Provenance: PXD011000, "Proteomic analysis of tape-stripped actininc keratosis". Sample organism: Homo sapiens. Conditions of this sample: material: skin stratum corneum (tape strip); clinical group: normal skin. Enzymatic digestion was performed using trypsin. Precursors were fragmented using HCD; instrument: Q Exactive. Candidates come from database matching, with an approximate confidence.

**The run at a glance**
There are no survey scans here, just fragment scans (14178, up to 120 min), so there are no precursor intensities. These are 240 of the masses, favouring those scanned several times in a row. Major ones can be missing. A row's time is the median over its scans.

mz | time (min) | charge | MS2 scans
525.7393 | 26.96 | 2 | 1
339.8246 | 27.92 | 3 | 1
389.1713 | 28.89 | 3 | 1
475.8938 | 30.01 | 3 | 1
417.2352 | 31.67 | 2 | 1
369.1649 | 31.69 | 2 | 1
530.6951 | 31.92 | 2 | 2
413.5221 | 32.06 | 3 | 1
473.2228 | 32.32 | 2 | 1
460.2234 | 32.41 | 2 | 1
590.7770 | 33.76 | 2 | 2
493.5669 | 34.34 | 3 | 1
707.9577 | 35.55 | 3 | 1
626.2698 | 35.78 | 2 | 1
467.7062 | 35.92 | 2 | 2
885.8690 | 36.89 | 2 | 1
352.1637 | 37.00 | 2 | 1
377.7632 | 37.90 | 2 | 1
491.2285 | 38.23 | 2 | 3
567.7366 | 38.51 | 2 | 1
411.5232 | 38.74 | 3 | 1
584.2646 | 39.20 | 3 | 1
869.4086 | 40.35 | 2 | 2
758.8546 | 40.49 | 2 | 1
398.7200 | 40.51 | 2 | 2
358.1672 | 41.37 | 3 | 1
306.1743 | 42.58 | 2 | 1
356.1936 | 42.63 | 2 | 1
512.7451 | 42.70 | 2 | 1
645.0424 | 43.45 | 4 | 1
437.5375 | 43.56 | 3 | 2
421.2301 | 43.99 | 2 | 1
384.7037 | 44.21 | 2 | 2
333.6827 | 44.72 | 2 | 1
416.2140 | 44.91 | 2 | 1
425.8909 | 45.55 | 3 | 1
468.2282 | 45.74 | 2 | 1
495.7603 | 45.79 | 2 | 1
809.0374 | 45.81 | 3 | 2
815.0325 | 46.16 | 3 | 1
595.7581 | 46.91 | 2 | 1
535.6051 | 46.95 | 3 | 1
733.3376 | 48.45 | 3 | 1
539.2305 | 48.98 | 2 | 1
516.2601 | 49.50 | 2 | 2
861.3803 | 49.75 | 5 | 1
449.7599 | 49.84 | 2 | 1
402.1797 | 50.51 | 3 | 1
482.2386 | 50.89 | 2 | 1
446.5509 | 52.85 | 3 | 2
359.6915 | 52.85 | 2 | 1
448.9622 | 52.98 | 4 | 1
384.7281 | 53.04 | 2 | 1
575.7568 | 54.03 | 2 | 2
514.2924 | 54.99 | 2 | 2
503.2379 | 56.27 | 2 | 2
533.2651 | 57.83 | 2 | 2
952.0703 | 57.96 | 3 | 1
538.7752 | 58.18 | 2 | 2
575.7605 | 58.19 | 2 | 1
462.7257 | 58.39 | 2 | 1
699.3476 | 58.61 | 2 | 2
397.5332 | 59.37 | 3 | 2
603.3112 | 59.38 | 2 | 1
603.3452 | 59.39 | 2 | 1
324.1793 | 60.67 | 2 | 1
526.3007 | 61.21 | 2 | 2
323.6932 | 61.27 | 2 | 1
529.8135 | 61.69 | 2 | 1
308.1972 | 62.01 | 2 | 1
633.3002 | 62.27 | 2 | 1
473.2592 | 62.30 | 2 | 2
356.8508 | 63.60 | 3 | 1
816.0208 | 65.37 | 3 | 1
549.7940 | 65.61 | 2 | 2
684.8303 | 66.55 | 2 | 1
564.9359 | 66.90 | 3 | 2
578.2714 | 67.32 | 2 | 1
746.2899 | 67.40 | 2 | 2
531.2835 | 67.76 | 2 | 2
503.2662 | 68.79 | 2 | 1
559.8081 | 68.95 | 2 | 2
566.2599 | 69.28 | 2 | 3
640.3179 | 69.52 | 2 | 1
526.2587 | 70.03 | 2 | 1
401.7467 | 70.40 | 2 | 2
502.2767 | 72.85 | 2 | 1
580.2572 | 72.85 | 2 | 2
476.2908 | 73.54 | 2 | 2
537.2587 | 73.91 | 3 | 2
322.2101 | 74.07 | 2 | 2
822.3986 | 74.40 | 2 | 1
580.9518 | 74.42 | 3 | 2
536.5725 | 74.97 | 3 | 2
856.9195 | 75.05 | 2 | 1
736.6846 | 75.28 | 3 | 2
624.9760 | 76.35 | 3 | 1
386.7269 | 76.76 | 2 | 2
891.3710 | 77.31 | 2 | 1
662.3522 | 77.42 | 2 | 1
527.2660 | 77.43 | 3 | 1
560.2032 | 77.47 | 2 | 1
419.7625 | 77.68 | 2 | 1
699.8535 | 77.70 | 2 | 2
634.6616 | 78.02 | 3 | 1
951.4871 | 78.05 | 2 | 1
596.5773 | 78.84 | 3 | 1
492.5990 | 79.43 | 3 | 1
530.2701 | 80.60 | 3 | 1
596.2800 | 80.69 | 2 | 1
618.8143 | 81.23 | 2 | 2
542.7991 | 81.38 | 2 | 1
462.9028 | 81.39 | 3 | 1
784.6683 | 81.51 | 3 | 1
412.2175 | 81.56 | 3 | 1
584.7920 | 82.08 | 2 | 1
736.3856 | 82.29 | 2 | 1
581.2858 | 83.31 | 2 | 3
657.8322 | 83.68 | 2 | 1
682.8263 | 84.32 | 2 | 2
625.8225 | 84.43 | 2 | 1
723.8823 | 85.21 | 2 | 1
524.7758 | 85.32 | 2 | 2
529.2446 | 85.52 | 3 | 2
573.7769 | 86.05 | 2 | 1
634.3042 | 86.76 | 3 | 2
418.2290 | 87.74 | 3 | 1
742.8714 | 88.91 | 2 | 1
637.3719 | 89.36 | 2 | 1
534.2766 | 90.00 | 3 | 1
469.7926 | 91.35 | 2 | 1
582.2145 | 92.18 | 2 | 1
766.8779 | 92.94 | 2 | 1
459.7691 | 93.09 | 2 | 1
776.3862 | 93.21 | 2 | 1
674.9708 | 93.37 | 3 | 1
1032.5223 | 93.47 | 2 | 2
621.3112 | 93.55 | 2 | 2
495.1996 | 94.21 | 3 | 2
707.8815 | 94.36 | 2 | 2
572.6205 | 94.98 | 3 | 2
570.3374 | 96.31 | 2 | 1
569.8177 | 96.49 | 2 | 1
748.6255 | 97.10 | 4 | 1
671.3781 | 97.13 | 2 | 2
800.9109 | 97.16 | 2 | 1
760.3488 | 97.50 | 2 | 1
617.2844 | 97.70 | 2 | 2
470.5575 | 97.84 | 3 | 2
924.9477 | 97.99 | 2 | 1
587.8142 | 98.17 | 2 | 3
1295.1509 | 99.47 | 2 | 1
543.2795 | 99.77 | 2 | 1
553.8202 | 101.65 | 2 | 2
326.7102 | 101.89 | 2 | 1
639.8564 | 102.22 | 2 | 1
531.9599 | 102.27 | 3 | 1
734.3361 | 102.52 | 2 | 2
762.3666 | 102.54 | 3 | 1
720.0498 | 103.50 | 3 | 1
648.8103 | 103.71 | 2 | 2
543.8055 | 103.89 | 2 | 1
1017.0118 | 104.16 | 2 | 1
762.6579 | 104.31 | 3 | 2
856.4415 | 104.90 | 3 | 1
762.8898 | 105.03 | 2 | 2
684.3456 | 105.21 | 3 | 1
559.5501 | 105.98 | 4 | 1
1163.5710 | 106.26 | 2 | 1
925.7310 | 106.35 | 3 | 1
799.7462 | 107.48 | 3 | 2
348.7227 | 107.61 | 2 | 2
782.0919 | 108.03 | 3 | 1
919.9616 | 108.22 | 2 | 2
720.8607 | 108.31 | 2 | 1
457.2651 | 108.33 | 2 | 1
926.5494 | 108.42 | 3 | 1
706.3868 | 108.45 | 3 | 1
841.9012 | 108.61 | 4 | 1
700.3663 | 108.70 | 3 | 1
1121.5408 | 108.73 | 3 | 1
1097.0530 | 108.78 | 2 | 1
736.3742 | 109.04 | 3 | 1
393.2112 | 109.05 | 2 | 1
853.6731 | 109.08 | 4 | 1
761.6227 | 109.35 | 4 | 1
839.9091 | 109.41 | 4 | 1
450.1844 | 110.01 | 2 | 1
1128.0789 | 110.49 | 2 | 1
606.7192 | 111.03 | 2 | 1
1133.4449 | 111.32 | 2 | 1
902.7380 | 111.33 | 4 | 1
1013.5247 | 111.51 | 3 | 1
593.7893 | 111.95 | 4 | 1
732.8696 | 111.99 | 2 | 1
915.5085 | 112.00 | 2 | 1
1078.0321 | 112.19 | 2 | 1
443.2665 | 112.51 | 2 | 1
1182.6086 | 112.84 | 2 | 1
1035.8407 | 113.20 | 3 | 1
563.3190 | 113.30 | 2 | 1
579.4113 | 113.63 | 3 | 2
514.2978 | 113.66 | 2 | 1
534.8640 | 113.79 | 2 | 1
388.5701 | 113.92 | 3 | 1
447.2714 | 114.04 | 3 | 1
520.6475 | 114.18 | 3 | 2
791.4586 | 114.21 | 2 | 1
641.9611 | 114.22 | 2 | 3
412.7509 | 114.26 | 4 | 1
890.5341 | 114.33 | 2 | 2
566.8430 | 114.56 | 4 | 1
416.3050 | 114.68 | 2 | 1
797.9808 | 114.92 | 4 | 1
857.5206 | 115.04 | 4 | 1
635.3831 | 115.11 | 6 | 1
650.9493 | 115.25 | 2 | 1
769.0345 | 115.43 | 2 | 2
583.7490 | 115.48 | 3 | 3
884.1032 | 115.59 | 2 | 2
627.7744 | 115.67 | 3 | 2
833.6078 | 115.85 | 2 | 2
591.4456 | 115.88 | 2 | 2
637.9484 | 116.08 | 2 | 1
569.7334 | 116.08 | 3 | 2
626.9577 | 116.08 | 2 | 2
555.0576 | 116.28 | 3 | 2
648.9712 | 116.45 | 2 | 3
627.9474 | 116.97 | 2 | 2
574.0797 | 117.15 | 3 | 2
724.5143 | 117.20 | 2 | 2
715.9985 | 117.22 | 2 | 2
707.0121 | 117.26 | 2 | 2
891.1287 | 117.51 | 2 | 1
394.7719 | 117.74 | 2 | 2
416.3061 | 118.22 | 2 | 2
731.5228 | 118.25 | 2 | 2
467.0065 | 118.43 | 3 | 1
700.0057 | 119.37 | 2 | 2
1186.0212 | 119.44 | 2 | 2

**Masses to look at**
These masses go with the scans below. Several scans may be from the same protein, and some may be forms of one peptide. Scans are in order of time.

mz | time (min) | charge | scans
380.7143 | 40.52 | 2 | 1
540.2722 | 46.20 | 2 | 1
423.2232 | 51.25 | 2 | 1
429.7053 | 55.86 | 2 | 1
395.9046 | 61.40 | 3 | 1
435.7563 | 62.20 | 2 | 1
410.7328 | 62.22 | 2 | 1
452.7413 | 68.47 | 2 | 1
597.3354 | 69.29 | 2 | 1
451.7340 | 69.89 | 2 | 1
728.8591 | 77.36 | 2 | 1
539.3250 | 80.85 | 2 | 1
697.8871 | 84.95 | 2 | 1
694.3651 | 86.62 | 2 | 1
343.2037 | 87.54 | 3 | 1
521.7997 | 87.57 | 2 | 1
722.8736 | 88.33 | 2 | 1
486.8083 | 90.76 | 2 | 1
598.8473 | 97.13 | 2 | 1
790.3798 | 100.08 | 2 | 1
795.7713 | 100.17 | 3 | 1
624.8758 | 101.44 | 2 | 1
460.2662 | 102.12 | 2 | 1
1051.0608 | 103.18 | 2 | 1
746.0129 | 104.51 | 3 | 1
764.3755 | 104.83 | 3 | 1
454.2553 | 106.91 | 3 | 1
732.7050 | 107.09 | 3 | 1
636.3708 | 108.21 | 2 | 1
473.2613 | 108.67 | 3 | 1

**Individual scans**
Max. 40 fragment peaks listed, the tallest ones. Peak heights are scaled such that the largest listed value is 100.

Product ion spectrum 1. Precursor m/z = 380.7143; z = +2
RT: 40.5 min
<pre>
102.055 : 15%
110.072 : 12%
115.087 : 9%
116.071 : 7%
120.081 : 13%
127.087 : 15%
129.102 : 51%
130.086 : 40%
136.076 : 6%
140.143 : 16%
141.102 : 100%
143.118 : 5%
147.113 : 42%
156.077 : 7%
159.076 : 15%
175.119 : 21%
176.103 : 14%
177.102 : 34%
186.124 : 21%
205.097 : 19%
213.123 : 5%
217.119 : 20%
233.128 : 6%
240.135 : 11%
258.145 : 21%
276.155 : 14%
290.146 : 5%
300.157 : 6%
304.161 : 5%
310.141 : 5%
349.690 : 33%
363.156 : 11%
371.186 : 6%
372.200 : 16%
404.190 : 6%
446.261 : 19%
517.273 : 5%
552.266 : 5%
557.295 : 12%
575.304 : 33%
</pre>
Fragment matches: 147.113 = y1 +K | 446.261 = y4 +TTP | 129.102 = y1-H2O | 130.086 = y1-NH3 | 372.200 = precursor-NH3++
Leading candidate: (cam)-ASVTTPK [30%]

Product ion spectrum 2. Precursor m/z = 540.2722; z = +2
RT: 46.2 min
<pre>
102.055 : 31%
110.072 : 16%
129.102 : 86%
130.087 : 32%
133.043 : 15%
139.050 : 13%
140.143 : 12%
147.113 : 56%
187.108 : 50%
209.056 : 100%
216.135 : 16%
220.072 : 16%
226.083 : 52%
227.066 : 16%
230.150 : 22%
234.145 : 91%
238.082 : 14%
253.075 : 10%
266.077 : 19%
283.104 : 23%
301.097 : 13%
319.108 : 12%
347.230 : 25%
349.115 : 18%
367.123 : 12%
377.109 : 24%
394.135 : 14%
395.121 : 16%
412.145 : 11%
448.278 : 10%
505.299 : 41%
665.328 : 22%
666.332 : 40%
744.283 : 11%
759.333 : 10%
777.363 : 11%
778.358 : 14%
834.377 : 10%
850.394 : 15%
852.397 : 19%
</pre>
Fragment matches: 147.113 = y1 +K | 234.145 = y2 +S | 129.102 = y1-H2O | 130.087 = y1-NH3 | 216.135 = y2-H2O
Leading candidate: KD(-h2o)VDAAYTSK [15%]; alternatively KDVD(-h2o)AAYTSK [15%]

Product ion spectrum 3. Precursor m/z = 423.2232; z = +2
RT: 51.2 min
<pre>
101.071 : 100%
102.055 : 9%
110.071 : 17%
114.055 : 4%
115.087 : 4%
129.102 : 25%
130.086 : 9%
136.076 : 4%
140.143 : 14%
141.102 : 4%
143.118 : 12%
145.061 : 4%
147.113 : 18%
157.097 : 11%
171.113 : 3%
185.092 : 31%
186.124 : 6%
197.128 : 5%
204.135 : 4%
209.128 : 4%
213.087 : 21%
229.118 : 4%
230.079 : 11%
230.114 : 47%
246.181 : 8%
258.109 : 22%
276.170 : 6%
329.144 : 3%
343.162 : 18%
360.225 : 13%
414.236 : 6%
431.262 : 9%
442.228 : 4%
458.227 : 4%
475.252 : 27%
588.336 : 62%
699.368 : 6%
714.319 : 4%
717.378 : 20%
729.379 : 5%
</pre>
Fragment matches: 147.113 = y1 +K | 246.181 = y2 +V | 360.225 = y3 +N | 475.252 = y4 +D | 588.336 = y5 +I | 717.378 = y6 +E | 258.109 = b2 +(cam)-AE | 129.102 = y1-H2O | 130.086 = y1-NH3 | 458.227 = y4-NH3 | 699.368 = y6-H2O | 101.071 = a1 | 230.114 = a2 | 229.118 = ID internal | 230.079 = DN internal | 329.144 = DNV internal | 343.162 = IDN internal | 442.228 = IDNV internal | 102.055 = imm(E)
Leading candidate: (cam)-AEIDNVK [85%]

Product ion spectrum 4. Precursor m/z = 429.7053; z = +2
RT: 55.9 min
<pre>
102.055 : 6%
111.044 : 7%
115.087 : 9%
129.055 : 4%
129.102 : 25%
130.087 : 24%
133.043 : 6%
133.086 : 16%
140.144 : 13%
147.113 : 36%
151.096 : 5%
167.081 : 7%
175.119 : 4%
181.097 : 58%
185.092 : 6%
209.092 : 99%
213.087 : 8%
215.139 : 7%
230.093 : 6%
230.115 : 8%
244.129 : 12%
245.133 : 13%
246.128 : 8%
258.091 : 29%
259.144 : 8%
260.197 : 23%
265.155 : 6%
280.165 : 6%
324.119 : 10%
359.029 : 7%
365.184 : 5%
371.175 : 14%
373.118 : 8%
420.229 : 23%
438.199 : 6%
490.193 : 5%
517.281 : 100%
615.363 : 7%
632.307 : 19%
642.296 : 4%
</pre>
Fragment matches: 147.113 = y1 +K | 260.197 = y2 +L | 420.229 = y3 +C(cam) | 517.281 = y4 +P | 259.144 = y4++ | 632.307 = y5 +D | 365.184 = y6++ +P | 129.102 = y1-H2O | 130.087 = y1-NH3 | 209.092 = b2-H2O | 324.119 = b3-H2O | 102.055 = a1 | 185.092 = PD-CO internal | 213.087 = PD internal | 258.091 = PC(cam) internal | 371.175 = PC(cam)L internal | 373.118 = DPC(cam) internal | 133.043 = imm(C(cam))
Leading candidate: EPDPC(cam)LK [99%]

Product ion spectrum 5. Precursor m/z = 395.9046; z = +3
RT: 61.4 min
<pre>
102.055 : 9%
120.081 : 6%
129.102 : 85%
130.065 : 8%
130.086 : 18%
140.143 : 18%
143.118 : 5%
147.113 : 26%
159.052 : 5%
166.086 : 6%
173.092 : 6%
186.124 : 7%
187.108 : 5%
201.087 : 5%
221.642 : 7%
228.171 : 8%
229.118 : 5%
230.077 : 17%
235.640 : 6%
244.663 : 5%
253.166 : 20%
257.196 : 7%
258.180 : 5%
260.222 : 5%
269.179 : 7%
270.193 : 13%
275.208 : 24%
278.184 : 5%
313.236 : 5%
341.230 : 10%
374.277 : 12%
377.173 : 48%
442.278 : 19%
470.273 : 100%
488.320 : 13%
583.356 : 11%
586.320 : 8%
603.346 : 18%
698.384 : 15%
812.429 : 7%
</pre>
Fragment matches: 147.113 = y1 +K | 275.208 = y2 +K | 374.277 = y3 +V | 488.320 = y4 +N | 244.663 = y4++ | 603.346 = y5 +D | 270.193 = b2 +LR | 341.230 = b3 +A | 470.273 = b4 +E | 235.640 = b4++ | 583.356 = b5 +I | 698.384 = b6 +D | 812.429 = b7 +N | 129.102 = y1-H2O | 130.086 = y1-NH3 | 257.196 = y2-H2O | 258.180 = y2-NH3 | 586.320 = y5-NH3 | 253.166 = b2-NH3 | 313.236 = a3 | 442.278 = a4 | 173.092 = AE-CO internal | 201.087 = AE internal | 228.171 = VK internal | 229.118 = ID internal | 230.077 = DN internal | 102.055 = imm(E)
Leading candidate: LRAEIDNVKK [99%]

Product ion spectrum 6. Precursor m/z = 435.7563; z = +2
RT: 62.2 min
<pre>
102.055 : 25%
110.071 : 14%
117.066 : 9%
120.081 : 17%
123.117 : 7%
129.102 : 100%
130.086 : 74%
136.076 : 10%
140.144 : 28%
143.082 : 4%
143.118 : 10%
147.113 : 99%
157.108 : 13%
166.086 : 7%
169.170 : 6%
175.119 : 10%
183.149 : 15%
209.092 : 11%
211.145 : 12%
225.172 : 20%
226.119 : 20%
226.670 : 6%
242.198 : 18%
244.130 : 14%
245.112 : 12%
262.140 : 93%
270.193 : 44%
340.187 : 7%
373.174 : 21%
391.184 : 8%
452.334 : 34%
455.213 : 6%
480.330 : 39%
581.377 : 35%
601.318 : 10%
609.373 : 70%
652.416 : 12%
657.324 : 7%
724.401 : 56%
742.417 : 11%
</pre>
Fragment matches: 147.113 = y1 +K | 262.140 = y2 +D | 391.184 = y3 +E | 601.318 = y5 +PI | 270.193 = b2 +RI | 480.330 = b4 +PI | 609.373 = b5 +E | 724.401 = b6 +D | 129.102 = y1-H2O | 130.086 = y1-NH3 | 244.130 = y2-H2O | 245.112 = y2-NH3 | 373.174 = y3-H2O | 242.198 = a2 | 452.334 = a4 | 581.377 = a5 | 183.149 = IP-CO internal | 211.145 = IP internal | 340.187 = PIE internal | 455.213 = PIED internal | 102.055 = imm(E)
Leading candidate: RIPIEDK [95%]

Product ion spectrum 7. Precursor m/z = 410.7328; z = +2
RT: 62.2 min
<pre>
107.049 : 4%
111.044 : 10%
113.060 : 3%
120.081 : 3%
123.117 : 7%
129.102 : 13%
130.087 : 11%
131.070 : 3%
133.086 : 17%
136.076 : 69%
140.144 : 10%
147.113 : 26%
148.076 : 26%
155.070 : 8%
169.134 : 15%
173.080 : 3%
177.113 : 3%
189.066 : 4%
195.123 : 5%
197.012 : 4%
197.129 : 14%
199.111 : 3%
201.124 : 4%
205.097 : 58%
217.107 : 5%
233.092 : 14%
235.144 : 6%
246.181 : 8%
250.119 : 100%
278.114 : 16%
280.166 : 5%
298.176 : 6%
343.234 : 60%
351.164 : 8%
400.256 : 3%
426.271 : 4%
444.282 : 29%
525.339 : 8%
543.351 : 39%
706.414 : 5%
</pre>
Fragment matches: 147.113 = y1 +K | 246.181 = y2 +V | 343.234 = y3 +P | 444.282 = y4 +T | 543.351 = y5 +V | 706.414 = y6 +Y | 278.114 = b2 +(cam)-GY | 129.102 = y1-H2O | 130.087 = y1-NH3 | 426.271 = y4-H2O | 525.339 = y5-H2O | 250.119 = a2 | 169.134 = PV-CO internal | 197.129 = PV internal | 201.124 = VT internal | 280.166 = VTP-H2O internal | 298.176 = VTP internal | 136.076 = imm(Y)
Leading candidate: (cam)-GYVTPVK [85%]

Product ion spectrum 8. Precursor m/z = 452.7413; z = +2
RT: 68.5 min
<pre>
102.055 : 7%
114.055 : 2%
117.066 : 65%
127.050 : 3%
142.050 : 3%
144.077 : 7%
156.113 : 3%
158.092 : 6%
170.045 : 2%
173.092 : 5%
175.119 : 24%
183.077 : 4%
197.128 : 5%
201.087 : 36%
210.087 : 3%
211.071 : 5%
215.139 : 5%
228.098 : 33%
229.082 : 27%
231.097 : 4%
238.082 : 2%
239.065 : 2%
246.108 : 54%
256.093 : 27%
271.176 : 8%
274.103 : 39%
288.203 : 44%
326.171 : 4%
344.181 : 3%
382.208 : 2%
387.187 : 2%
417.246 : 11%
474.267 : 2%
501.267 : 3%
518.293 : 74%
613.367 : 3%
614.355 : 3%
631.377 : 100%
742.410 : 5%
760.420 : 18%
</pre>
Fragment matches: 175.119 = y1 +R | 288.203 = y2 +L | 417.246 = y3 +E | 518.293 = y4 +T | 631.377 = y5 +I | 760.420 = y6 +E | 274.103 = b2 +(carb)-TE | 387.187 = b3 +I | 158.092 = y1-NH3 | 271.176 = y2-NH3 | 501.267 = y4-NH3 | 613.367 = y5-H2O | 614.355 = y5-NH3 | 742.410 = y6-H2O | 256.093 = b2-H2O | 117.066 = a1 | 246.108 = a2 | 197.128 = IT-H2O internal | 215.139 = IT internal | 231.097 = TE internal | 326.171 = EIT-H2O internal | 344.181 = EIT internal | 102.055 = imm(E)
Leading candidate: (carb)-TEITELR [85%]

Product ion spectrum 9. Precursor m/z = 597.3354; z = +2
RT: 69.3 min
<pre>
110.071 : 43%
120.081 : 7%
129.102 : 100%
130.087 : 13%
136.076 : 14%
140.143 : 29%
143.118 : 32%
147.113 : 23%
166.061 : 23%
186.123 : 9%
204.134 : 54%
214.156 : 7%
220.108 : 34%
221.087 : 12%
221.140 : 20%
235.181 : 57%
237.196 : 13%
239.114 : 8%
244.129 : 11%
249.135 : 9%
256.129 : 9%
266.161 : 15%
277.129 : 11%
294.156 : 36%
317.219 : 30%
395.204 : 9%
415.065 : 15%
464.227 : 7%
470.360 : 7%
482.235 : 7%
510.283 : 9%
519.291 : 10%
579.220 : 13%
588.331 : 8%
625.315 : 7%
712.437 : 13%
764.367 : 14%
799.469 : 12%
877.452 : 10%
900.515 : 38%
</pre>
Fragment matches: 147.113 = y1 +K | 204.134 = y2 +G | 317.219 = y3 +I | 712.437 = y7 | 799.469 = y8 +S | 900.515 = y9 +T | 519.291 = y10++ +H | 294.156 = b2 +(cam)-VH | 395.204 = b3 +T | 482.235 = b4 +S | 764.367 = b7 +PNA | 877.452 = b8 +I | 130.087 = y1-NH3 | 186.123 = y2-H2O | 510.283 = y10-H2O++ | 464.227 = b4-H2O | 129.102 = a1 | 266.161 = a2 | 588.331 = precursor-H2O++ | 239.114 = HT internal | 110.071 = imm(H)
Leading candidate: (cam)-VHTSPNAIIGK [70%]; alternatively VH(cam)TSPNAIIGK [10%]

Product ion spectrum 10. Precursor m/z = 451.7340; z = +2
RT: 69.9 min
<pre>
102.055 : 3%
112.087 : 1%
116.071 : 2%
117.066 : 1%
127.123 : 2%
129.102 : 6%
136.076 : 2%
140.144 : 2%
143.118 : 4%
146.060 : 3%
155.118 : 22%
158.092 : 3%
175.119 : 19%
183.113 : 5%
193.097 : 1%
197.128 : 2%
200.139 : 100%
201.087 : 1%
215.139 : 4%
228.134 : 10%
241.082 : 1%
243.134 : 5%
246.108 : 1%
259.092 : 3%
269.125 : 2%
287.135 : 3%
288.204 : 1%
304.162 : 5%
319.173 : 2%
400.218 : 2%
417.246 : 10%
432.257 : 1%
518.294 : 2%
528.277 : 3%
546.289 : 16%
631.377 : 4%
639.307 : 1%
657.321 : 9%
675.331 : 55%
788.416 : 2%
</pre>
Fragment matches: 175.119 = y1 +R | 304.162 = y2 +E | 417.246 = y3 +L | 546.289 = y4 +E | 675.331 = y5 +E | 788.416 = y6 +L | 228.134 = b2 +(cam)-GL | 158.092 = y1-NH3 | 287.135 = y2-NH3 | 400.218 = y3-NH3 | 528.277 = y4-H2O | 657.321 = y5-H2O | 200.139 = a2 | 215.139 = LE-CO internal | 241.082 = EE-H2O internal | 243.134 = LE internal | 259.092 = EE internal | 102.055 = imm(E) | 112.087 = imm(R-NH3)
Leading candidate: (cam)-GLEELER [85%]

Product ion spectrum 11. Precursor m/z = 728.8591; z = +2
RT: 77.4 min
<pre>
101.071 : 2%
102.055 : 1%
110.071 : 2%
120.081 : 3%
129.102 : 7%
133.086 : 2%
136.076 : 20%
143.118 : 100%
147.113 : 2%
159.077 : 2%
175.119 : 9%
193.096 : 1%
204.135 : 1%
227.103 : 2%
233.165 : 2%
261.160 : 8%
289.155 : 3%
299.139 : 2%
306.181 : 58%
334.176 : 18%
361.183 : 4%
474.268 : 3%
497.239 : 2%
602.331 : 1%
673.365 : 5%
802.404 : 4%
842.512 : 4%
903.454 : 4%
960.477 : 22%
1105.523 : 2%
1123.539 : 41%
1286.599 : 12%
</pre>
Fragment matches: 175.119 = y1 +R | 361.183 = y3 +GE | 474.268 = y4 +I | 602.331 = y5 +Q | 673.365 = y6 +A | 802.404 = y7 +E | 903.454 = y8 +T | 960.477 = y9 +G | 1123.539 = y10 +Y | 1286.599 = y11 +Y | 334.176 = b2 +(cam)-IY | 497.239 = b3 +Y | 1105.523 = y10-H2O | 143.118 = a1 | 306.181 = a2 | 159.077 = GT internal | 101.071 = imm(Q) | 102.055 = imm(E) | 136.076 = imm(Y)
Leading candidate: (cam)-IYYGTEAQIGER [75%]

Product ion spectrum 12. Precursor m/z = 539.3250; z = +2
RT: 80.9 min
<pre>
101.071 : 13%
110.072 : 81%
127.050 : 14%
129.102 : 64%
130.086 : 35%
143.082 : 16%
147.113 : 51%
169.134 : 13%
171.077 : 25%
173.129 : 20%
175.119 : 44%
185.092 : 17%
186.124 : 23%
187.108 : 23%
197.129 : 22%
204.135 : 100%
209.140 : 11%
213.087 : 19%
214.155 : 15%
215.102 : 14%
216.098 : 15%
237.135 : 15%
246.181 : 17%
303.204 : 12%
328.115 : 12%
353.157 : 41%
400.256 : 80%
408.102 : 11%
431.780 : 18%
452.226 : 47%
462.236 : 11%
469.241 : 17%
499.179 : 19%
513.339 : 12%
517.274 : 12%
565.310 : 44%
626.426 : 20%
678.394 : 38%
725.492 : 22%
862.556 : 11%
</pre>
Fragment matches: 147.113 = y1 +K | 204.135 = y2 +G | 303.204 = y3 +V | 400.256 = y4 +P | 513.339 = y5 +I | 626.426 = y6 +I | 725.492 = y7 +V | 862.556 = y8 +H | 431.780 = y8++ | 216.098 = b2 +(cam)-GT | 353.157 = b3 +H | 452.226 = b4 +V | 565.310 = b5 +I | 678.394 = b6 +I | 129.102 = y1-H2O | 130.086 = y1-NH3 | 186.124 = y2-H2O | 187.108 = y2-NH3 | 169.134 = PV-CO internal | 197.129 = PV internal | 209.140 = HV-CO internal | 237.135 = HV internal | 110.072 = imm(H)
Leading candidate: (cam)-GTHVIIPVGK [75%]

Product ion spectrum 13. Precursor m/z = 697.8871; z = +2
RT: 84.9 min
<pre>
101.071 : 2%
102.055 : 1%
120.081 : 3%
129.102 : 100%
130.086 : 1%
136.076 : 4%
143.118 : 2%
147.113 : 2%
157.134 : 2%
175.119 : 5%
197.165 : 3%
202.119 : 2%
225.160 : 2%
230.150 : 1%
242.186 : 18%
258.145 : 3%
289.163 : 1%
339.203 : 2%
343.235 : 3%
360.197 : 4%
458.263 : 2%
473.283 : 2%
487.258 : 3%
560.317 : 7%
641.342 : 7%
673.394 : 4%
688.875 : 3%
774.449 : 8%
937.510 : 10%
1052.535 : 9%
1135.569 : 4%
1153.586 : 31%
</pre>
Fragment matches: 175.119 = y1 +R | 289.163 = y2 +N | 360.197 = y3 +A | 473.283 = y4 +I | 560.317 = y5 +S | 673.394 = y6 +L | 774.449 = y7 +T | 937.510 = y8 +Y | 1052.535 = y9 +D | 1153.586 = y10 +T | 641.342 = y11++ +K | 242.186 = b2 +IK | 343.235 = b3 +T | 458.263 = b4 +D | 1135.569 = y10-H2O | 225.160 = b2-NH3 | 688.875 = precursor-H2O++ | 230.150 = KT internal | 136.076 = imm(Y)
Leading candidate: IKTDYTLSIANR [99%]

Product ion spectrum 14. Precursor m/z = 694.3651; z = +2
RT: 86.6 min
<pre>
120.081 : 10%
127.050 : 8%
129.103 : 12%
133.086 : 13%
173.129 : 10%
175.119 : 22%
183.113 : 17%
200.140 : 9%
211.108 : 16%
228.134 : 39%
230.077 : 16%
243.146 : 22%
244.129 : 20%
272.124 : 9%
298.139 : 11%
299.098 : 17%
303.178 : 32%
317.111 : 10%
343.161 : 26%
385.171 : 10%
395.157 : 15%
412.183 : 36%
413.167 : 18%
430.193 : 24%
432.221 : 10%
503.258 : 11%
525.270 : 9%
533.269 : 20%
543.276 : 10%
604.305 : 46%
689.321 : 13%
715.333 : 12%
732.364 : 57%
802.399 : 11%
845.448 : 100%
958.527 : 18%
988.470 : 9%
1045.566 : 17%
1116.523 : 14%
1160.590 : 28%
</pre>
Fragment matches: 175.119 = y1 +R | 303.178 = y2 +Q | 432.221 = y3 +E | 533.269 = y4 +T | 604.305 = y5 +A | 732.364 = y6 +Q | 845.448 = y7 +L | 958.527 = y8 +I | 1045.566 = y9 +S | 1160.590 = y10 +D | 228.134 = b2 +LN | 343.161 = b3 +D | 430.193 = b4 +S | 543.276 = b5 +I | 715.333 = y6-NH3 | 211.108 = b2-NH3 | 412.183 = b4-H2O | 413.167 = b4-NH3 | 525.270 = b5-H2O | 200.140 = a2 | 230.077 = ND internal | 299.098 = NDS-H2O internal | 317.111 = NDS internal
Leading candidate: LNDSILQATEQR [99%]

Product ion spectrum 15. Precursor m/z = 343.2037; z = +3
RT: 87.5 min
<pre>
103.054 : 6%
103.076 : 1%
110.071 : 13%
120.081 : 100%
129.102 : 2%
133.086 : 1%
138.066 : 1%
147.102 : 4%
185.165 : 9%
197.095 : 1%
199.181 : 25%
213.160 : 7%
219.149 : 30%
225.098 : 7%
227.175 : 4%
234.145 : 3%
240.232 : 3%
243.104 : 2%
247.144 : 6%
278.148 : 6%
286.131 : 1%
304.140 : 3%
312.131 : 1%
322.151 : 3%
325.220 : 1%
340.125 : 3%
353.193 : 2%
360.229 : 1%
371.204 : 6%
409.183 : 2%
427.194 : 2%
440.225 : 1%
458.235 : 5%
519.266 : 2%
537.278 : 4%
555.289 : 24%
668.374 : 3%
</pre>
Fragment matches: 234.145 = y2 +SK | 371.204 = y3 +H | 458.235 = y4 +S | 555.289 = y5 +P | 278.148 = y5++ | 668.374 = y6 +L | 247.144 = b2 +FV | 360.229 = b3 +L | 129.102 = y1-H2O | 353.193 = y3-H2O | 440.225 = y4-H2O | 537.278 = y5-H2O | 219.149 = a2 | 185.165 = VL-CO internal | 199.181 = LL-CO internal | 213.160 = VL internal | 225.098 = SH internal | 227.175 = LL internal | 304.140 = PSH-H2O internal | 312.131 = SHS internal | 322.151 = PSH internal | 409.183 = PSHS internal | 110.071 = imm(H) | 120.081 = imm(F)
Leading candidate: FVLLPSHSK [99%]

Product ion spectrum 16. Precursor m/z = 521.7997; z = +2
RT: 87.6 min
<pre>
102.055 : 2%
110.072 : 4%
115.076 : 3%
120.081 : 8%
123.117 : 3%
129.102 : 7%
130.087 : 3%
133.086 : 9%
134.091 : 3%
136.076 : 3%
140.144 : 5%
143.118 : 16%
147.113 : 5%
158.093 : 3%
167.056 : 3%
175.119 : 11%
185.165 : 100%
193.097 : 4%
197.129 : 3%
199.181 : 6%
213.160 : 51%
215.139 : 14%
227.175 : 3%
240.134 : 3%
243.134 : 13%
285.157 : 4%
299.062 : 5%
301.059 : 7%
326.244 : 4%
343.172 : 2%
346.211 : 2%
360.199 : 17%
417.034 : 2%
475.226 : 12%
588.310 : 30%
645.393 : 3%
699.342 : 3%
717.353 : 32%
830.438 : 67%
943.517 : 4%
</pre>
Fragment matches: 175.119 = y1 +R | 360.199 = y3 +NA | 475.226 = y4 +D | 588.310 = y5 +I | 717.353 = y6 +E | 830.438 = y7 +L | 943.517 = y8 +I | 213.160 = b2 +VI | 326.244 = b3 +L | 158.093 = y1-NH3 | 343.172 = y3-NH3 | 699.342 = y6-H2O | 185.165 = a2 | 199.181 = IL-CO internal | 215.139 = LE-CO internal | 227.175 = IL internal | 243.134 = LE internal | 102.055 = imm(E)
Leading candidate: VILEIDNAR [99%]

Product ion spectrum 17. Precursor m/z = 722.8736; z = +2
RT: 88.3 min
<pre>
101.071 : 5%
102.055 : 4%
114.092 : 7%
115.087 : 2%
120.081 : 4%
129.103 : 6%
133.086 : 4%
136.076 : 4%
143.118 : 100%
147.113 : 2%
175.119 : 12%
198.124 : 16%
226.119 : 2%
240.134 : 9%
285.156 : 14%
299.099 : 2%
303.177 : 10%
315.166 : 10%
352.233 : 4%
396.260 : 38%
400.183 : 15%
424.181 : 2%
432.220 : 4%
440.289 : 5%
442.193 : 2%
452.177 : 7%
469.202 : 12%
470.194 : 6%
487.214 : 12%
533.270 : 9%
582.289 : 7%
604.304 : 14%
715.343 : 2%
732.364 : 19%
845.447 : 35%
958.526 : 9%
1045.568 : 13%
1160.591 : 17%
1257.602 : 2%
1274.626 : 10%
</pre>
Relative to scan 14, the neutral mass is about 57.02 Da heavier. Shared peaks include scan 14's y3, y4, y5, y6, y7, y8, y9 and y10. Moved by the same mass: scan 14's b2 to 285.156, b3 to 400.183, b4 to 487.214.
Fragment matches: 175.119 = y1 +R | 303.177 = y2 +Q | 432.220 = y3 +E | 533.270 = y4 +T | 604.304 = y5 +A | 732.364 = y6 +Q | 845.447 = y7 +L | 958.526 = y8 +I | 1045.568 = y9 +S | 1160.591 = y10 +D | 1274.626 = y11 +N | 285.156 = b2 +(cam)-LN | 400.183 = b3 +D | 487.214 = b4 +S | 715.343 = y6-NH3 | 1257.602 = y11-NH3 | 469.202 = b4-H2O | 582.289 = b5-H2O | 143.118 = a1 | 101.071 = imm(Q) | 102.055 = imm(E)
Leading candidate: (cam)-LNDSILQATEQR [85%]

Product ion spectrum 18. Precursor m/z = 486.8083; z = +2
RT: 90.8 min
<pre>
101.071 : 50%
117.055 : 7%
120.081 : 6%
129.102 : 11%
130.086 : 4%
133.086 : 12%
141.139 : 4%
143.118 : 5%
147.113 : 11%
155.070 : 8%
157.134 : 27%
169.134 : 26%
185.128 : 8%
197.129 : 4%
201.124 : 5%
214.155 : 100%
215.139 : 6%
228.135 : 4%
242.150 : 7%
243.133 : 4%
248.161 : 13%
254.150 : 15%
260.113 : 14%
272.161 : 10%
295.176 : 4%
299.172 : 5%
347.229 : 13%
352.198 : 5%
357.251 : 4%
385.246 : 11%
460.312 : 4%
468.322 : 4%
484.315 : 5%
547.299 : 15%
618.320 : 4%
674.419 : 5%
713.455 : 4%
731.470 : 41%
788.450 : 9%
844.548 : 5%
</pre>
Fragment matches: 147.113 = y1 +K | 248.161 = y2 +T | 347.229 = y3 +V | 460.312 = y4 +I | 731.470 = y7 +GTL | 844.548 = y8 +I | 242.150 = b2 +(cam)-AI | 299.172 = b3 +G | 129.102 = y1-H2O | 130.086 = y1-NH3 | 713.455 = y7-H2O | 101.071 = a1 | 214.155 = a2 | 197.129 = TL-H2O internal | 201.124 = VT internal | 215.139 = TL internal | 254.150 = IGT-H2O internal | 272.161 = IGT internal | 385.246 = IGTL internal
Leading candidate: (cam)-AIGTLIVTK [80%]

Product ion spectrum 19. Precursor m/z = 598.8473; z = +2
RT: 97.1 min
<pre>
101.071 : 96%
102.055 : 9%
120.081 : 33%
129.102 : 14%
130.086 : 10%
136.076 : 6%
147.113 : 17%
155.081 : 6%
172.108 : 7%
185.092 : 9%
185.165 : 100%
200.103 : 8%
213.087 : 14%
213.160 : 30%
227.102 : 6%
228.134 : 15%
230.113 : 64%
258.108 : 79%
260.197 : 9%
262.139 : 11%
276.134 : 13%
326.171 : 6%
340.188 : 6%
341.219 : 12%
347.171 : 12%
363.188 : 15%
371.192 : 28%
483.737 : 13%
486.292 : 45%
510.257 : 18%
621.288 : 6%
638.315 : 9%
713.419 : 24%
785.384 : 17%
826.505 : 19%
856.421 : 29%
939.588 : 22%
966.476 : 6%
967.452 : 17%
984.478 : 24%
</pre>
Fragment matches: 147.113 = y1 +K | 260.197 = y2 +L | 486.292 = y4 +PE | 713.419 = y6 +VQ | 826.505 = y7 +I | 939.588 = y8 +L | 258.108 = b2 +(cam)-AE | 371.192 = b3 +L | 129.102 = y1-H2O | 130.086 = y1-NH3 | 101.071 = a1 | 230.113 = a2 | 185.165 = IV-CO internal | 213.160 = IV internal | 227.102 = PE internal | 228.134 = VQ internal | 340.188 = PEL internal | 341.219 = IVQ internal | 102.055 = imm(E)
Leading candidate: (cam)-AELIVQPELK [55%]; alternatively AE(cam)LIVQPELK [15%]

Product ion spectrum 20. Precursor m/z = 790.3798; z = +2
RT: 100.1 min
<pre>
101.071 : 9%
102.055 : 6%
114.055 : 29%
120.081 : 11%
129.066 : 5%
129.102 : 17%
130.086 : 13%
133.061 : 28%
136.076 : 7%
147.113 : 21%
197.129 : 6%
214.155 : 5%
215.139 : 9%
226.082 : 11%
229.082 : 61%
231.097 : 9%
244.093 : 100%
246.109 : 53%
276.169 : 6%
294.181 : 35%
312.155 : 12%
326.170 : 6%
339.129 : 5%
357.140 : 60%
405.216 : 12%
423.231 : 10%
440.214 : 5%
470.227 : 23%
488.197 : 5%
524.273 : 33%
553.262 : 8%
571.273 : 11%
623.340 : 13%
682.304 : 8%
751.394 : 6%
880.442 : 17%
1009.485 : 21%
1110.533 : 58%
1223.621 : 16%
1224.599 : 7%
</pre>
Fragment matches: 147.113 = y1 +K | 294.181 = y2 +F | 524.273 = y4 +TE | 623.340 = y5 +V | 751.394 = y6 +Q | 880.442 = y7 +E | 1009.485 = y8 +E | 1110.533 = y9 +T | 1223.621 = y10 +L | 114.055 = b1 +(ac)-A | 229.082 = b2 +D | 357.140 = b3 +Q | 470.227 = b4 +L | 571.273 = b5 +T | 129.102 = y1-H2O | 130.086 = y1-NH3 | 276.169 = y2-H2O | 405.216 = y3-H2O | 339.129 = b3-H2O | 553.262 = b5-H2O | 682.304 = b6-H2O | 197.129 = LT-H2O internal | 215.139 = LT internal | 231.097 = TE internal | 244.093 = DQ internal | 488.197 = TEEQ internal | 101.071 = imm(Q) | 102.055 = imm(E) | 120.081 = imm(F)
Leading candidate: (ac)-ADQLTEEQVTEFK [99%]

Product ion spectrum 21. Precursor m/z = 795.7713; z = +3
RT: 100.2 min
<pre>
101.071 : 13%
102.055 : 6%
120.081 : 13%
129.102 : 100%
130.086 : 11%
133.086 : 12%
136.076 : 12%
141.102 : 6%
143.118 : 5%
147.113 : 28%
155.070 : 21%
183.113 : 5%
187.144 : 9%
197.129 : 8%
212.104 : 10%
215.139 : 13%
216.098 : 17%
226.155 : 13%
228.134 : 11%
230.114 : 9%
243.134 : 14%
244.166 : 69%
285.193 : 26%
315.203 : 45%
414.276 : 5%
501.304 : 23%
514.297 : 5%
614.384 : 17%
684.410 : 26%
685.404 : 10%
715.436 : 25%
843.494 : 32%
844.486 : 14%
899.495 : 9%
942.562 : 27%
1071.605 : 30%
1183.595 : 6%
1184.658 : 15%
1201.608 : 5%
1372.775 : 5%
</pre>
Fragment matches: 147.113 = y1 +K | 244.166 = y2 +P | 315.203 = y3 +A | 414.276 = y4 +V | 501.304 = y5 +S | 614.384 = y6 +L | 715.436 = y7 +T | 843.494 = y8 +Q | 942.562 = y9 +V | 1071.605 = y10 +E | 1372.775 = y13 +STL | 285.193 = b2 +(cam)-VK | 514.297 = b5 +GTA | 684.410 = b7 +GL | 899.495 = b9 +SQ | 1201.608 = b12 +NST | 130.086 = y1-NH3 | 226.155 = y2-H2O | 1183.595 = b12-H2O | 129.102 = a1 | 187.144 = TL-CO internal | 197.129 = TL-H2O internal | 212.104 = QT-H2O internal | 215.139 = TL internal | 216.098 = SQ internal | 228.134 = VQ internal | 230.114 = QT internal | 243.134 = LE internal | 101.071 = imm(Q) | 102.055 = imm(E)
Leading candidate: (cam)-VKGTAGLSQNSTLEVQTLSVAPK [70%]

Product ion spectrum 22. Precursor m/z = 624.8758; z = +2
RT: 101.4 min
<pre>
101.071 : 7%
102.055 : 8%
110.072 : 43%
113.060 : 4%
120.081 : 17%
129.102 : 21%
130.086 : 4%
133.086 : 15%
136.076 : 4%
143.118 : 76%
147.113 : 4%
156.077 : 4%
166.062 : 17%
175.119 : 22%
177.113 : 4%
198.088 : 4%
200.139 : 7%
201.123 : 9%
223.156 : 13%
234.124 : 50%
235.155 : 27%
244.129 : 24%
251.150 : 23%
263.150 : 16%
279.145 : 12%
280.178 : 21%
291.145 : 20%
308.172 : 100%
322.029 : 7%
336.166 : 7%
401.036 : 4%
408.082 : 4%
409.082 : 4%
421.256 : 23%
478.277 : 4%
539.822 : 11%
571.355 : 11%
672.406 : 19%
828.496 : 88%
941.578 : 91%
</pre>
Fragment matches: 175.119 = y1 +R | 571.355 = y5 | 672.406 = y6 +T | 828.496 = y8 +GV | 941.578 = y9 +L | 539.822 = y10++ +H | 308.172 = b3 +GLH | 421.256 = b4 +L | 478.277 = b5 +G | 143.118 = a2 | 280.178 = a3 | 201.123 = VT internal | 223.156 = LH-CO internal | 251.150 = LH internal | 110.072 = imm(H)
Leading candidate: GLHLGVTPSVIR [99%]

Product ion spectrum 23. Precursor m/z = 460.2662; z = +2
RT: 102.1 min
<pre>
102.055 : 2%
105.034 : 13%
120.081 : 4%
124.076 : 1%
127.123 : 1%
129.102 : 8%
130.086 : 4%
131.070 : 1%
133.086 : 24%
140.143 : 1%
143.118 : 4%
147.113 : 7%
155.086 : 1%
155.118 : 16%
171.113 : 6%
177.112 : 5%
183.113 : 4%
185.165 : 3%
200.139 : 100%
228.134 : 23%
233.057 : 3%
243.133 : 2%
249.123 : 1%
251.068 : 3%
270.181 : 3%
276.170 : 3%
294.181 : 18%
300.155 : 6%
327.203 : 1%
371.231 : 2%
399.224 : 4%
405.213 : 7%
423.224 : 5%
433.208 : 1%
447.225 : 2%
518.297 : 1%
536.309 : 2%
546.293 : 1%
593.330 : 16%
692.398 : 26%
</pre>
Fragment matches: 147.113 = y1 +K | 294.181 = y2 +F | 423.224 = y3 +E | 536.309 = y4 +I | 593.330 = y5 +G | 692.398 = y6 +V | 228.134 = b2 +(cam)-GL | 327.203 = b3 +V | 129.102 = y1-H2O | 130.086 = y1-NH3 | 276.170 = y2-H2O | 405.213 = y3-H2O | 518.297 = y4-H2O | 200.139 = a2 | 143.118 = GI-CO internal | 171.113 = GI internal | 243.133 = IE internal | 270.181 = LVG internal | 300.155 = GIE internal | 399.224 = VGIE internal | 447.225 = GIEF internal | 102.055 = imm(E) | 120.081 = imm(F)
Leading candidate: (cam)-GLVGIEFK [70%]

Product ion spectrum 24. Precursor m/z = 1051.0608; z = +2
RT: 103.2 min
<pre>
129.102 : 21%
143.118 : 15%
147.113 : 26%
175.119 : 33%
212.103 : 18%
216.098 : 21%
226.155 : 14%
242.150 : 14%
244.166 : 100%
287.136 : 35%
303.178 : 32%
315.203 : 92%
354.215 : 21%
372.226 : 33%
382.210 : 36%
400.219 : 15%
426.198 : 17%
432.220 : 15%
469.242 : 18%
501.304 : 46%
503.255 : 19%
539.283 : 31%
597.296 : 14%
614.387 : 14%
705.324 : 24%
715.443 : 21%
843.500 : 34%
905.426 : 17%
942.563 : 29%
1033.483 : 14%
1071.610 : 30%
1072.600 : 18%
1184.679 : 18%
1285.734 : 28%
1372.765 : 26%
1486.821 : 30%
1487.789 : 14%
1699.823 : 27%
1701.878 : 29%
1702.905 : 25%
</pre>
Fragment matches: 147.113 = y1 +K | 244.166 = y2 +P | 315.203 = y3 +A | 501.304 = y5 +SV | 614.387 = y6 +L | 715.443 = y7 +T | 843.500 = y8 +Q | 942.563 = y9 +V | 1071.610 = y10 +E | 1184.679 = y11 +L | 1285.734 = y12 +T | 1372.765 = y13 +S | 1486.821 = y14 +N | 287.136 = b4 | 400.219 = b5 +L | 129.102 = y1-H2O | 226.155 = y2-H2O | 212.103 = b3-H2O | 382.210 = b5-H2O | 469.242 = b6-H2O | 597.296 = b7-H2O | 372.226 = a5 | 216.098 = SQ internal | 242.150 = AGL internal
Leading candidate: GTAGLSQNSTLEVQTLSVAPK [99%]

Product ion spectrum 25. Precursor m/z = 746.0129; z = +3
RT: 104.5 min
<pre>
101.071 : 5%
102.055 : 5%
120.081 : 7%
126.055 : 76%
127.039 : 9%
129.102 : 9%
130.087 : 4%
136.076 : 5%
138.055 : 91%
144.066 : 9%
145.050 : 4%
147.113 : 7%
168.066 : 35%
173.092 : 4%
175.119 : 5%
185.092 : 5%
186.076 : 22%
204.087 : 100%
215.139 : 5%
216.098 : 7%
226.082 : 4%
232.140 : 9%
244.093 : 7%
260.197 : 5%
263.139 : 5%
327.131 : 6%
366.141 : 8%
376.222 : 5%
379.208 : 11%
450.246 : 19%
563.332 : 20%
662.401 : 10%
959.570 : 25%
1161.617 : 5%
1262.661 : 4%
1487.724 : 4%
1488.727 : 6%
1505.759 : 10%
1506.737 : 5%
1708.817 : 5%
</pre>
Fragment matches: 175.119 = y1 +R | 232.140 = y2 +G | 379.208 = y3 +F | 450.246 = y4 +A | 563.332 = y5 +I | 662.401 = y6 +V | 959.570 = y9 +PSL | 1161.617 = y11 +SD | 1262.661 = y12 +T | 244.093 = b2 +EN | 226.082 = b2-H2O | 327.131 = b3-H2O | 102.055 = a1 | 216.098 = a2 | 138.055 = ox HexNAc fragment | 144.066 = ox HexNAc fragment | 168.066 = ox HexNAc-2H2O | 186.076 = ox HexNAc-H2O | 204.087 = ox HexNAc | 366.141 = ox HexHexNAc | 1505.759 = Y0 | 1708.817 = Y1 | 185.092 = PS internal | 120.081 = imm(F)
Leading candidate: EN(HexNAc2Hex2)TSDPSLVIAFGR [90%]

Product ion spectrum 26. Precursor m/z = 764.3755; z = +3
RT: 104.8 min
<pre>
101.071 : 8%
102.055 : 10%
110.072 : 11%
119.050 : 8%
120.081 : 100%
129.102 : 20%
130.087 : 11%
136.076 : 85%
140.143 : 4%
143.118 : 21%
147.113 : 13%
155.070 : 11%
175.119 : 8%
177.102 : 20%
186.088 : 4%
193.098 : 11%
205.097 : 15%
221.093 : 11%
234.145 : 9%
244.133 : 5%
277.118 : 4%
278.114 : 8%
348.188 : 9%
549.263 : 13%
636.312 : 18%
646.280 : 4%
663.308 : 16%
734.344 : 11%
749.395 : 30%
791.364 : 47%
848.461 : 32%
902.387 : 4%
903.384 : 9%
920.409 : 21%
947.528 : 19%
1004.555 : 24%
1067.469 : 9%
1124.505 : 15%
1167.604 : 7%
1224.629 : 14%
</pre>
Fragment matches: 147.113 = y1 +K | 234.145 = y2 +S | 348.188 = y3 +N | 549.263 = y5 +SN | 663.308 = y6 +N | 734.344 = y7 +A | 791.364 = y8 +G | 920.409 = y9 +E | 1067.469 = y10 +F | 1124.505 = y11 +G | 636.312 = b6 | 749.395 = b7 +L | 848.461 = b8 +V | 947.528 = b9 +V | 1004.555 = b10 +G | 1167.604 = b11 +Y | 1224.629 = b12 +G | 129.102 = y1-H2O | 130.087 = y1-NH3 | 646.280 = y6-NH3 | 902.387 = y9-H2O | 903.384 = y9-NH3 | 177.102 = GF-CO internal | 186.088 = AN internal | 193.098 = GY-CO internal | 205.097 = GF internal | 221.093 = GY internal | 277.118 = FE internal | 278.114 = GYG internal | 102.055 = imm(E) | 110.072 = imm(H) | 120.081 = imm(F) | 136.076 = imm(Y)
Leading candidate: NLDHGVLVVGYGFEGANSNNSK [99%]

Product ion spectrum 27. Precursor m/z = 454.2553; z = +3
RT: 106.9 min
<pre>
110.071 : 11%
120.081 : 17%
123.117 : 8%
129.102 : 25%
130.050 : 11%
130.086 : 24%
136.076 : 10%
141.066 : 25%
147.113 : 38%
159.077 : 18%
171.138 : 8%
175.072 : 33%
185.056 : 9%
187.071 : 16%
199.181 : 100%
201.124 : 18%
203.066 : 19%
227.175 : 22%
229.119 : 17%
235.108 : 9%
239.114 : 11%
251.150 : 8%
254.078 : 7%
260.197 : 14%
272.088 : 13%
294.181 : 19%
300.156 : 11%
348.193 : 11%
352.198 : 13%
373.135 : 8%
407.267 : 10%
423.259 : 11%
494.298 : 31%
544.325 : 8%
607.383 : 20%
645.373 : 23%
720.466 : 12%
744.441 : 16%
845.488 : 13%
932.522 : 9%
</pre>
Fragment matches: 147.113 = y1 +K | 294.181 = y2 +F | 407.267 = y3 +L | 544.325 = y4 +H | 645.373 = y5 +T | 744.441 = y6 +V | 845.488 = y7 +T | 932.522 = y8 +S | 227.175 = b2 +LL | 129.102 = y1-H2O | 130.086 = y1-NH3 | 199.181 = a2 | 175.072 = SS internal | 185.056 = DS-H2O internal | 201.124 = TV internal | 203.066 = DS internal | 229.119 = LD internal | 239.114 = TH internal | 251.150 = HL internal | 352.198 = THL internal | 110.071 = imm(H) | 120.081 = imm(F)
Leading candidate: LLDSSTVTHLFK [99%]

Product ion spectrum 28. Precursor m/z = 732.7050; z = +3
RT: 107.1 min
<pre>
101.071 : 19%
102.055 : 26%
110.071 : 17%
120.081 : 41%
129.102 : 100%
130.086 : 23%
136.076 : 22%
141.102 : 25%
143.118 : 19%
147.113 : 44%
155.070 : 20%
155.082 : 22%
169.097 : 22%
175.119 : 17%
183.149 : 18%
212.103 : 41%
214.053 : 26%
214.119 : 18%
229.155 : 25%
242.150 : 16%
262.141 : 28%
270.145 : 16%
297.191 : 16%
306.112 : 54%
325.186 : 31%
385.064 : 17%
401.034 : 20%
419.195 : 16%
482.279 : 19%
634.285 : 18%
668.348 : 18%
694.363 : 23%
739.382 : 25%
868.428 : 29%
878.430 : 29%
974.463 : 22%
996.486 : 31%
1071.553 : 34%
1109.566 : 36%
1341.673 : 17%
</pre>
Fragment matches: 175.119 = y1 +R | 482.279 = y4 +VHA | 668.348 = y6 +AD | 739.382 = y7 +A | 868.428 = y8 +E | 996.486 = y9 +Q | 1109.566 = y10 +L | 306.112 = b2 +(cam)-TM(ox) | 419.195 = b3 +I | 634.285 = b5 +QS | 974.463 = b9 | 101.071 = imm(Q) | 102.055 = imm(E) | 110.071 = imm(H)
Leading candidate: (cam)-TM(ox)IQSPSGVILQEAADVHAR [85%]

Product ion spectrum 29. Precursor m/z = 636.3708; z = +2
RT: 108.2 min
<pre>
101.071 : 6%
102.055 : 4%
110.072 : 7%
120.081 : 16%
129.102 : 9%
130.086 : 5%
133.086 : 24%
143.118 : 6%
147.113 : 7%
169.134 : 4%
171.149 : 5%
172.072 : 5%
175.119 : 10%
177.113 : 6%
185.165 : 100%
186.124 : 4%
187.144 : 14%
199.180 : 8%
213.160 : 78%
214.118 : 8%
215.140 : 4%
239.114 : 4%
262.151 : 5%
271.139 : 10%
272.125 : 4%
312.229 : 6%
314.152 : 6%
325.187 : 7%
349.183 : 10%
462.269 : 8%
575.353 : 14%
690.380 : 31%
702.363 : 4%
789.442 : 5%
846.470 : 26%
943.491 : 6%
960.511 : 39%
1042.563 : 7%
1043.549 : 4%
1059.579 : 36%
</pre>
Fragment matches: 175.119 = y1 +R | 262.151 = y2 +S | 349.183 = y3 +S | 462.269 = y4 +L | 575.353 = y5 +L | 690.380 = y6 +D | 789.442 = y7 +V | 846.470 = y8 +G | 960.511 = y9 +N | 1059.579 = y10 +V | 213.160 = b2 +LV | 312.229 = b3 +V | 943.491 = y9-NH3 | 1042.563 = y10-NH3 | 185.165 = a2 | 172.072 = NG internal | 186.124 = VN-CO internal | 214.118 = VN internal | 271.139 = VNG internal | 272.125 = GVD internal
Leading candidate: LVVNGVDLLSSR [99%]

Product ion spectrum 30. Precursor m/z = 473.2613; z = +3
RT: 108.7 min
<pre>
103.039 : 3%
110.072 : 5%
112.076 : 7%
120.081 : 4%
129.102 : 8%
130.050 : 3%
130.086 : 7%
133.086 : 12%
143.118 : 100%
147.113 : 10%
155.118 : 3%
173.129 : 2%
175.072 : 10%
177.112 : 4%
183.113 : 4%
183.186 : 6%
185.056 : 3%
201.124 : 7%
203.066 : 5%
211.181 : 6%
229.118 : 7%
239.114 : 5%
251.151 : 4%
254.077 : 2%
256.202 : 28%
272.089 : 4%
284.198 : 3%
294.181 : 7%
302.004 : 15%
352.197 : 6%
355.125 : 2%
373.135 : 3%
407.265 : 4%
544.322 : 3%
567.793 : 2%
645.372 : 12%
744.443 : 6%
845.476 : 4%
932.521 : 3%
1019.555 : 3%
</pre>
Relative to scan 27, this peptide measures about 57.02 Da heavier. The peaks in common include scan 27's y1, y2, y3, y4, y5, y6 and y8. Moved by the same mass: scan 27's b2 to 284.198.
Fragment matches: 147.113 = y1 +K | 294.181 = y2 +F | 407.265 = y3 +L | 544.322 = y4 +H | 645.372 = y5 +T | 744.443 = y6 +V | 932.521 = y8 +ST | 1019.555 = y9 +S | 567.793 = y10++ +D | 284.198 = b2 +(cam)-LL | 129.102 = y1-H2O | 130.086 = y1-NH3 | 143.118 = a1 | 256.202 = a2 | 173.129 = TV-CO internal | 175.072 = SS internal | 183.113 = TV-H2O internal | 185.056 = DS-H2O internal | 201.124 = TV internal | 203.066 = DS internal | 229.118 = LD internal | 239.114 = TH internal | 251.151 = HL internal | 352.197 = THL internal | 110.072 = imm(H) | 120.081 = imm(F)
Leading candidate: (cam)-LLDSSTVTHLFK [70%]

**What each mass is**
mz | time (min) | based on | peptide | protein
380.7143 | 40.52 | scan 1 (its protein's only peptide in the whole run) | (cam)-ASVTTPK (only a guess) | HERC2, if the peptide is right (rests on one peptide)
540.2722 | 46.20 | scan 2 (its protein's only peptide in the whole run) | KD(-h2o)VDAAYTSK (only a guess) | KRT73 (or a close relative), if the peptide is right (rests on one peptide)
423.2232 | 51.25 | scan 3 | (cam)-AEIDNVK | KRT5 (or a close relative)
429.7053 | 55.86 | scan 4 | EPDPC(cam)LK | SERPINB12
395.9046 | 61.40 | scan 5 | LRAEIDNVKK | KRT5 (or a close relative)
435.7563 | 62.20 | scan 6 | RIPIEDK | DSC3
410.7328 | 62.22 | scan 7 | (cam)-GYVTPVK | CTSV (or a close relative)
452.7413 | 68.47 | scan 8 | (carb)-TEITELR | KRT13 (or a close relative)
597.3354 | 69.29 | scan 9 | (cam)-VHTSPNAIIGK (uncertain) | TGM1, if the peptide is right
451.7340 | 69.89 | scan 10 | (cam)-GLEELER | SERPINB12
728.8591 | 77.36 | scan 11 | (cam)-IYYGTEAQIGER (uncertain) | TGM1, if the peptide is right
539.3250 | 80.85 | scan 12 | (cam)-GTHVIIPVGK (uncertain) | TGM1, if the peptide is right
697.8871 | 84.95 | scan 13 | IKTDYTLSIANR | SERPINB12
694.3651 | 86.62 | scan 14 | LNDSILQATEQR | DSP
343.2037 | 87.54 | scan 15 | FVLLPSHSK | SERPINB12
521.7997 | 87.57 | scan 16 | VILEIDNAR | KRT13 (or a close relative)
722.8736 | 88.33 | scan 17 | (cam)-LNDSILQATEQR | DSP
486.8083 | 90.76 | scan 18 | (cam)-AIGTLIVTK (uncertain) | TGM1, if the peptide is right
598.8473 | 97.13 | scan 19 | (cam)-AELIVQPELK (uncertain) | DSP, if the peptide is right
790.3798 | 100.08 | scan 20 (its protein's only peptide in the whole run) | (ac)-ADQLTEEQVTEFK | CALML3 (rests on one peptide)
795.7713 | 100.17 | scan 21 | (cam)-VKGTAGLSQNSTLEVQTLSVAPK (uncertain) | GSDMA, if the peptide is right
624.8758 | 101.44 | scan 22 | GLHLGVTPSVIR | TPP1
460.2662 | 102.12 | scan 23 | (cam)-GLVGIEFK (uncertain) | DSP, if the peptide is right
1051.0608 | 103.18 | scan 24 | GTAGLSQNSTLEVQTLSVAPK | GSDMA
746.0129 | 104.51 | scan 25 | EN(HexNAc2Hex2)TSDPSLVIAFGR | LAMP1
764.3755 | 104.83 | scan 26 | NLDHGVLVVGYGFEGANSNNSK | CTSV
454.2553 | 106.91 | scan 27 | LLDSSTVTHLFK | PSMA6
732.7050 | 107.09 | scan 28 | (cam)-TM(ox)IQSPSGVILQEAADVHAR | DSP
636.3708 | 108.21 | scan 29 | LVVNGVDLLSSR | TGM1
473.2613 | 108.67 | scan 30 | (cam)-LLDSSTVTHLFK (uncertain) | PSMA6, if the peptide is right

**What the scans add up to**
- Scans 3 and 5: 2 peptides of Keratin, type II cytoskeletal 5 (KRT5, P13647). These scans cover residues 396-405 of its 590 residues.
- Scans 4, 10, 13 and 15: 4 peptides of Serpin B12 (SERPINB12, Q96P63). These scans cover residues 70-76, 106-117, 255-263 and 268-274 of its 405 residues.
- Scans 7 and 26: 2 peptides of Cathepsin L2 (CTSV, O60911). These scans cover residues 124-130 and 274-295 of its 334 residues. 1 of the peptides could also come from a close relative.
- Scans 8 and 16: 2 peptides of Keratin, type I cytoskeletal 13 (KRT13, P13646). These scans cover residues 176-184 and 319-325 of its 458 residues. 1 of the peptides could also come from a close relative.
- Scans 14, 17 and 28: 2 peptides of Desmoplakin (DSP, P15924). These scans cover residues 983-1002 and 1256-1267 of its 2871 residues. Scans 19 and 23 may belong here too.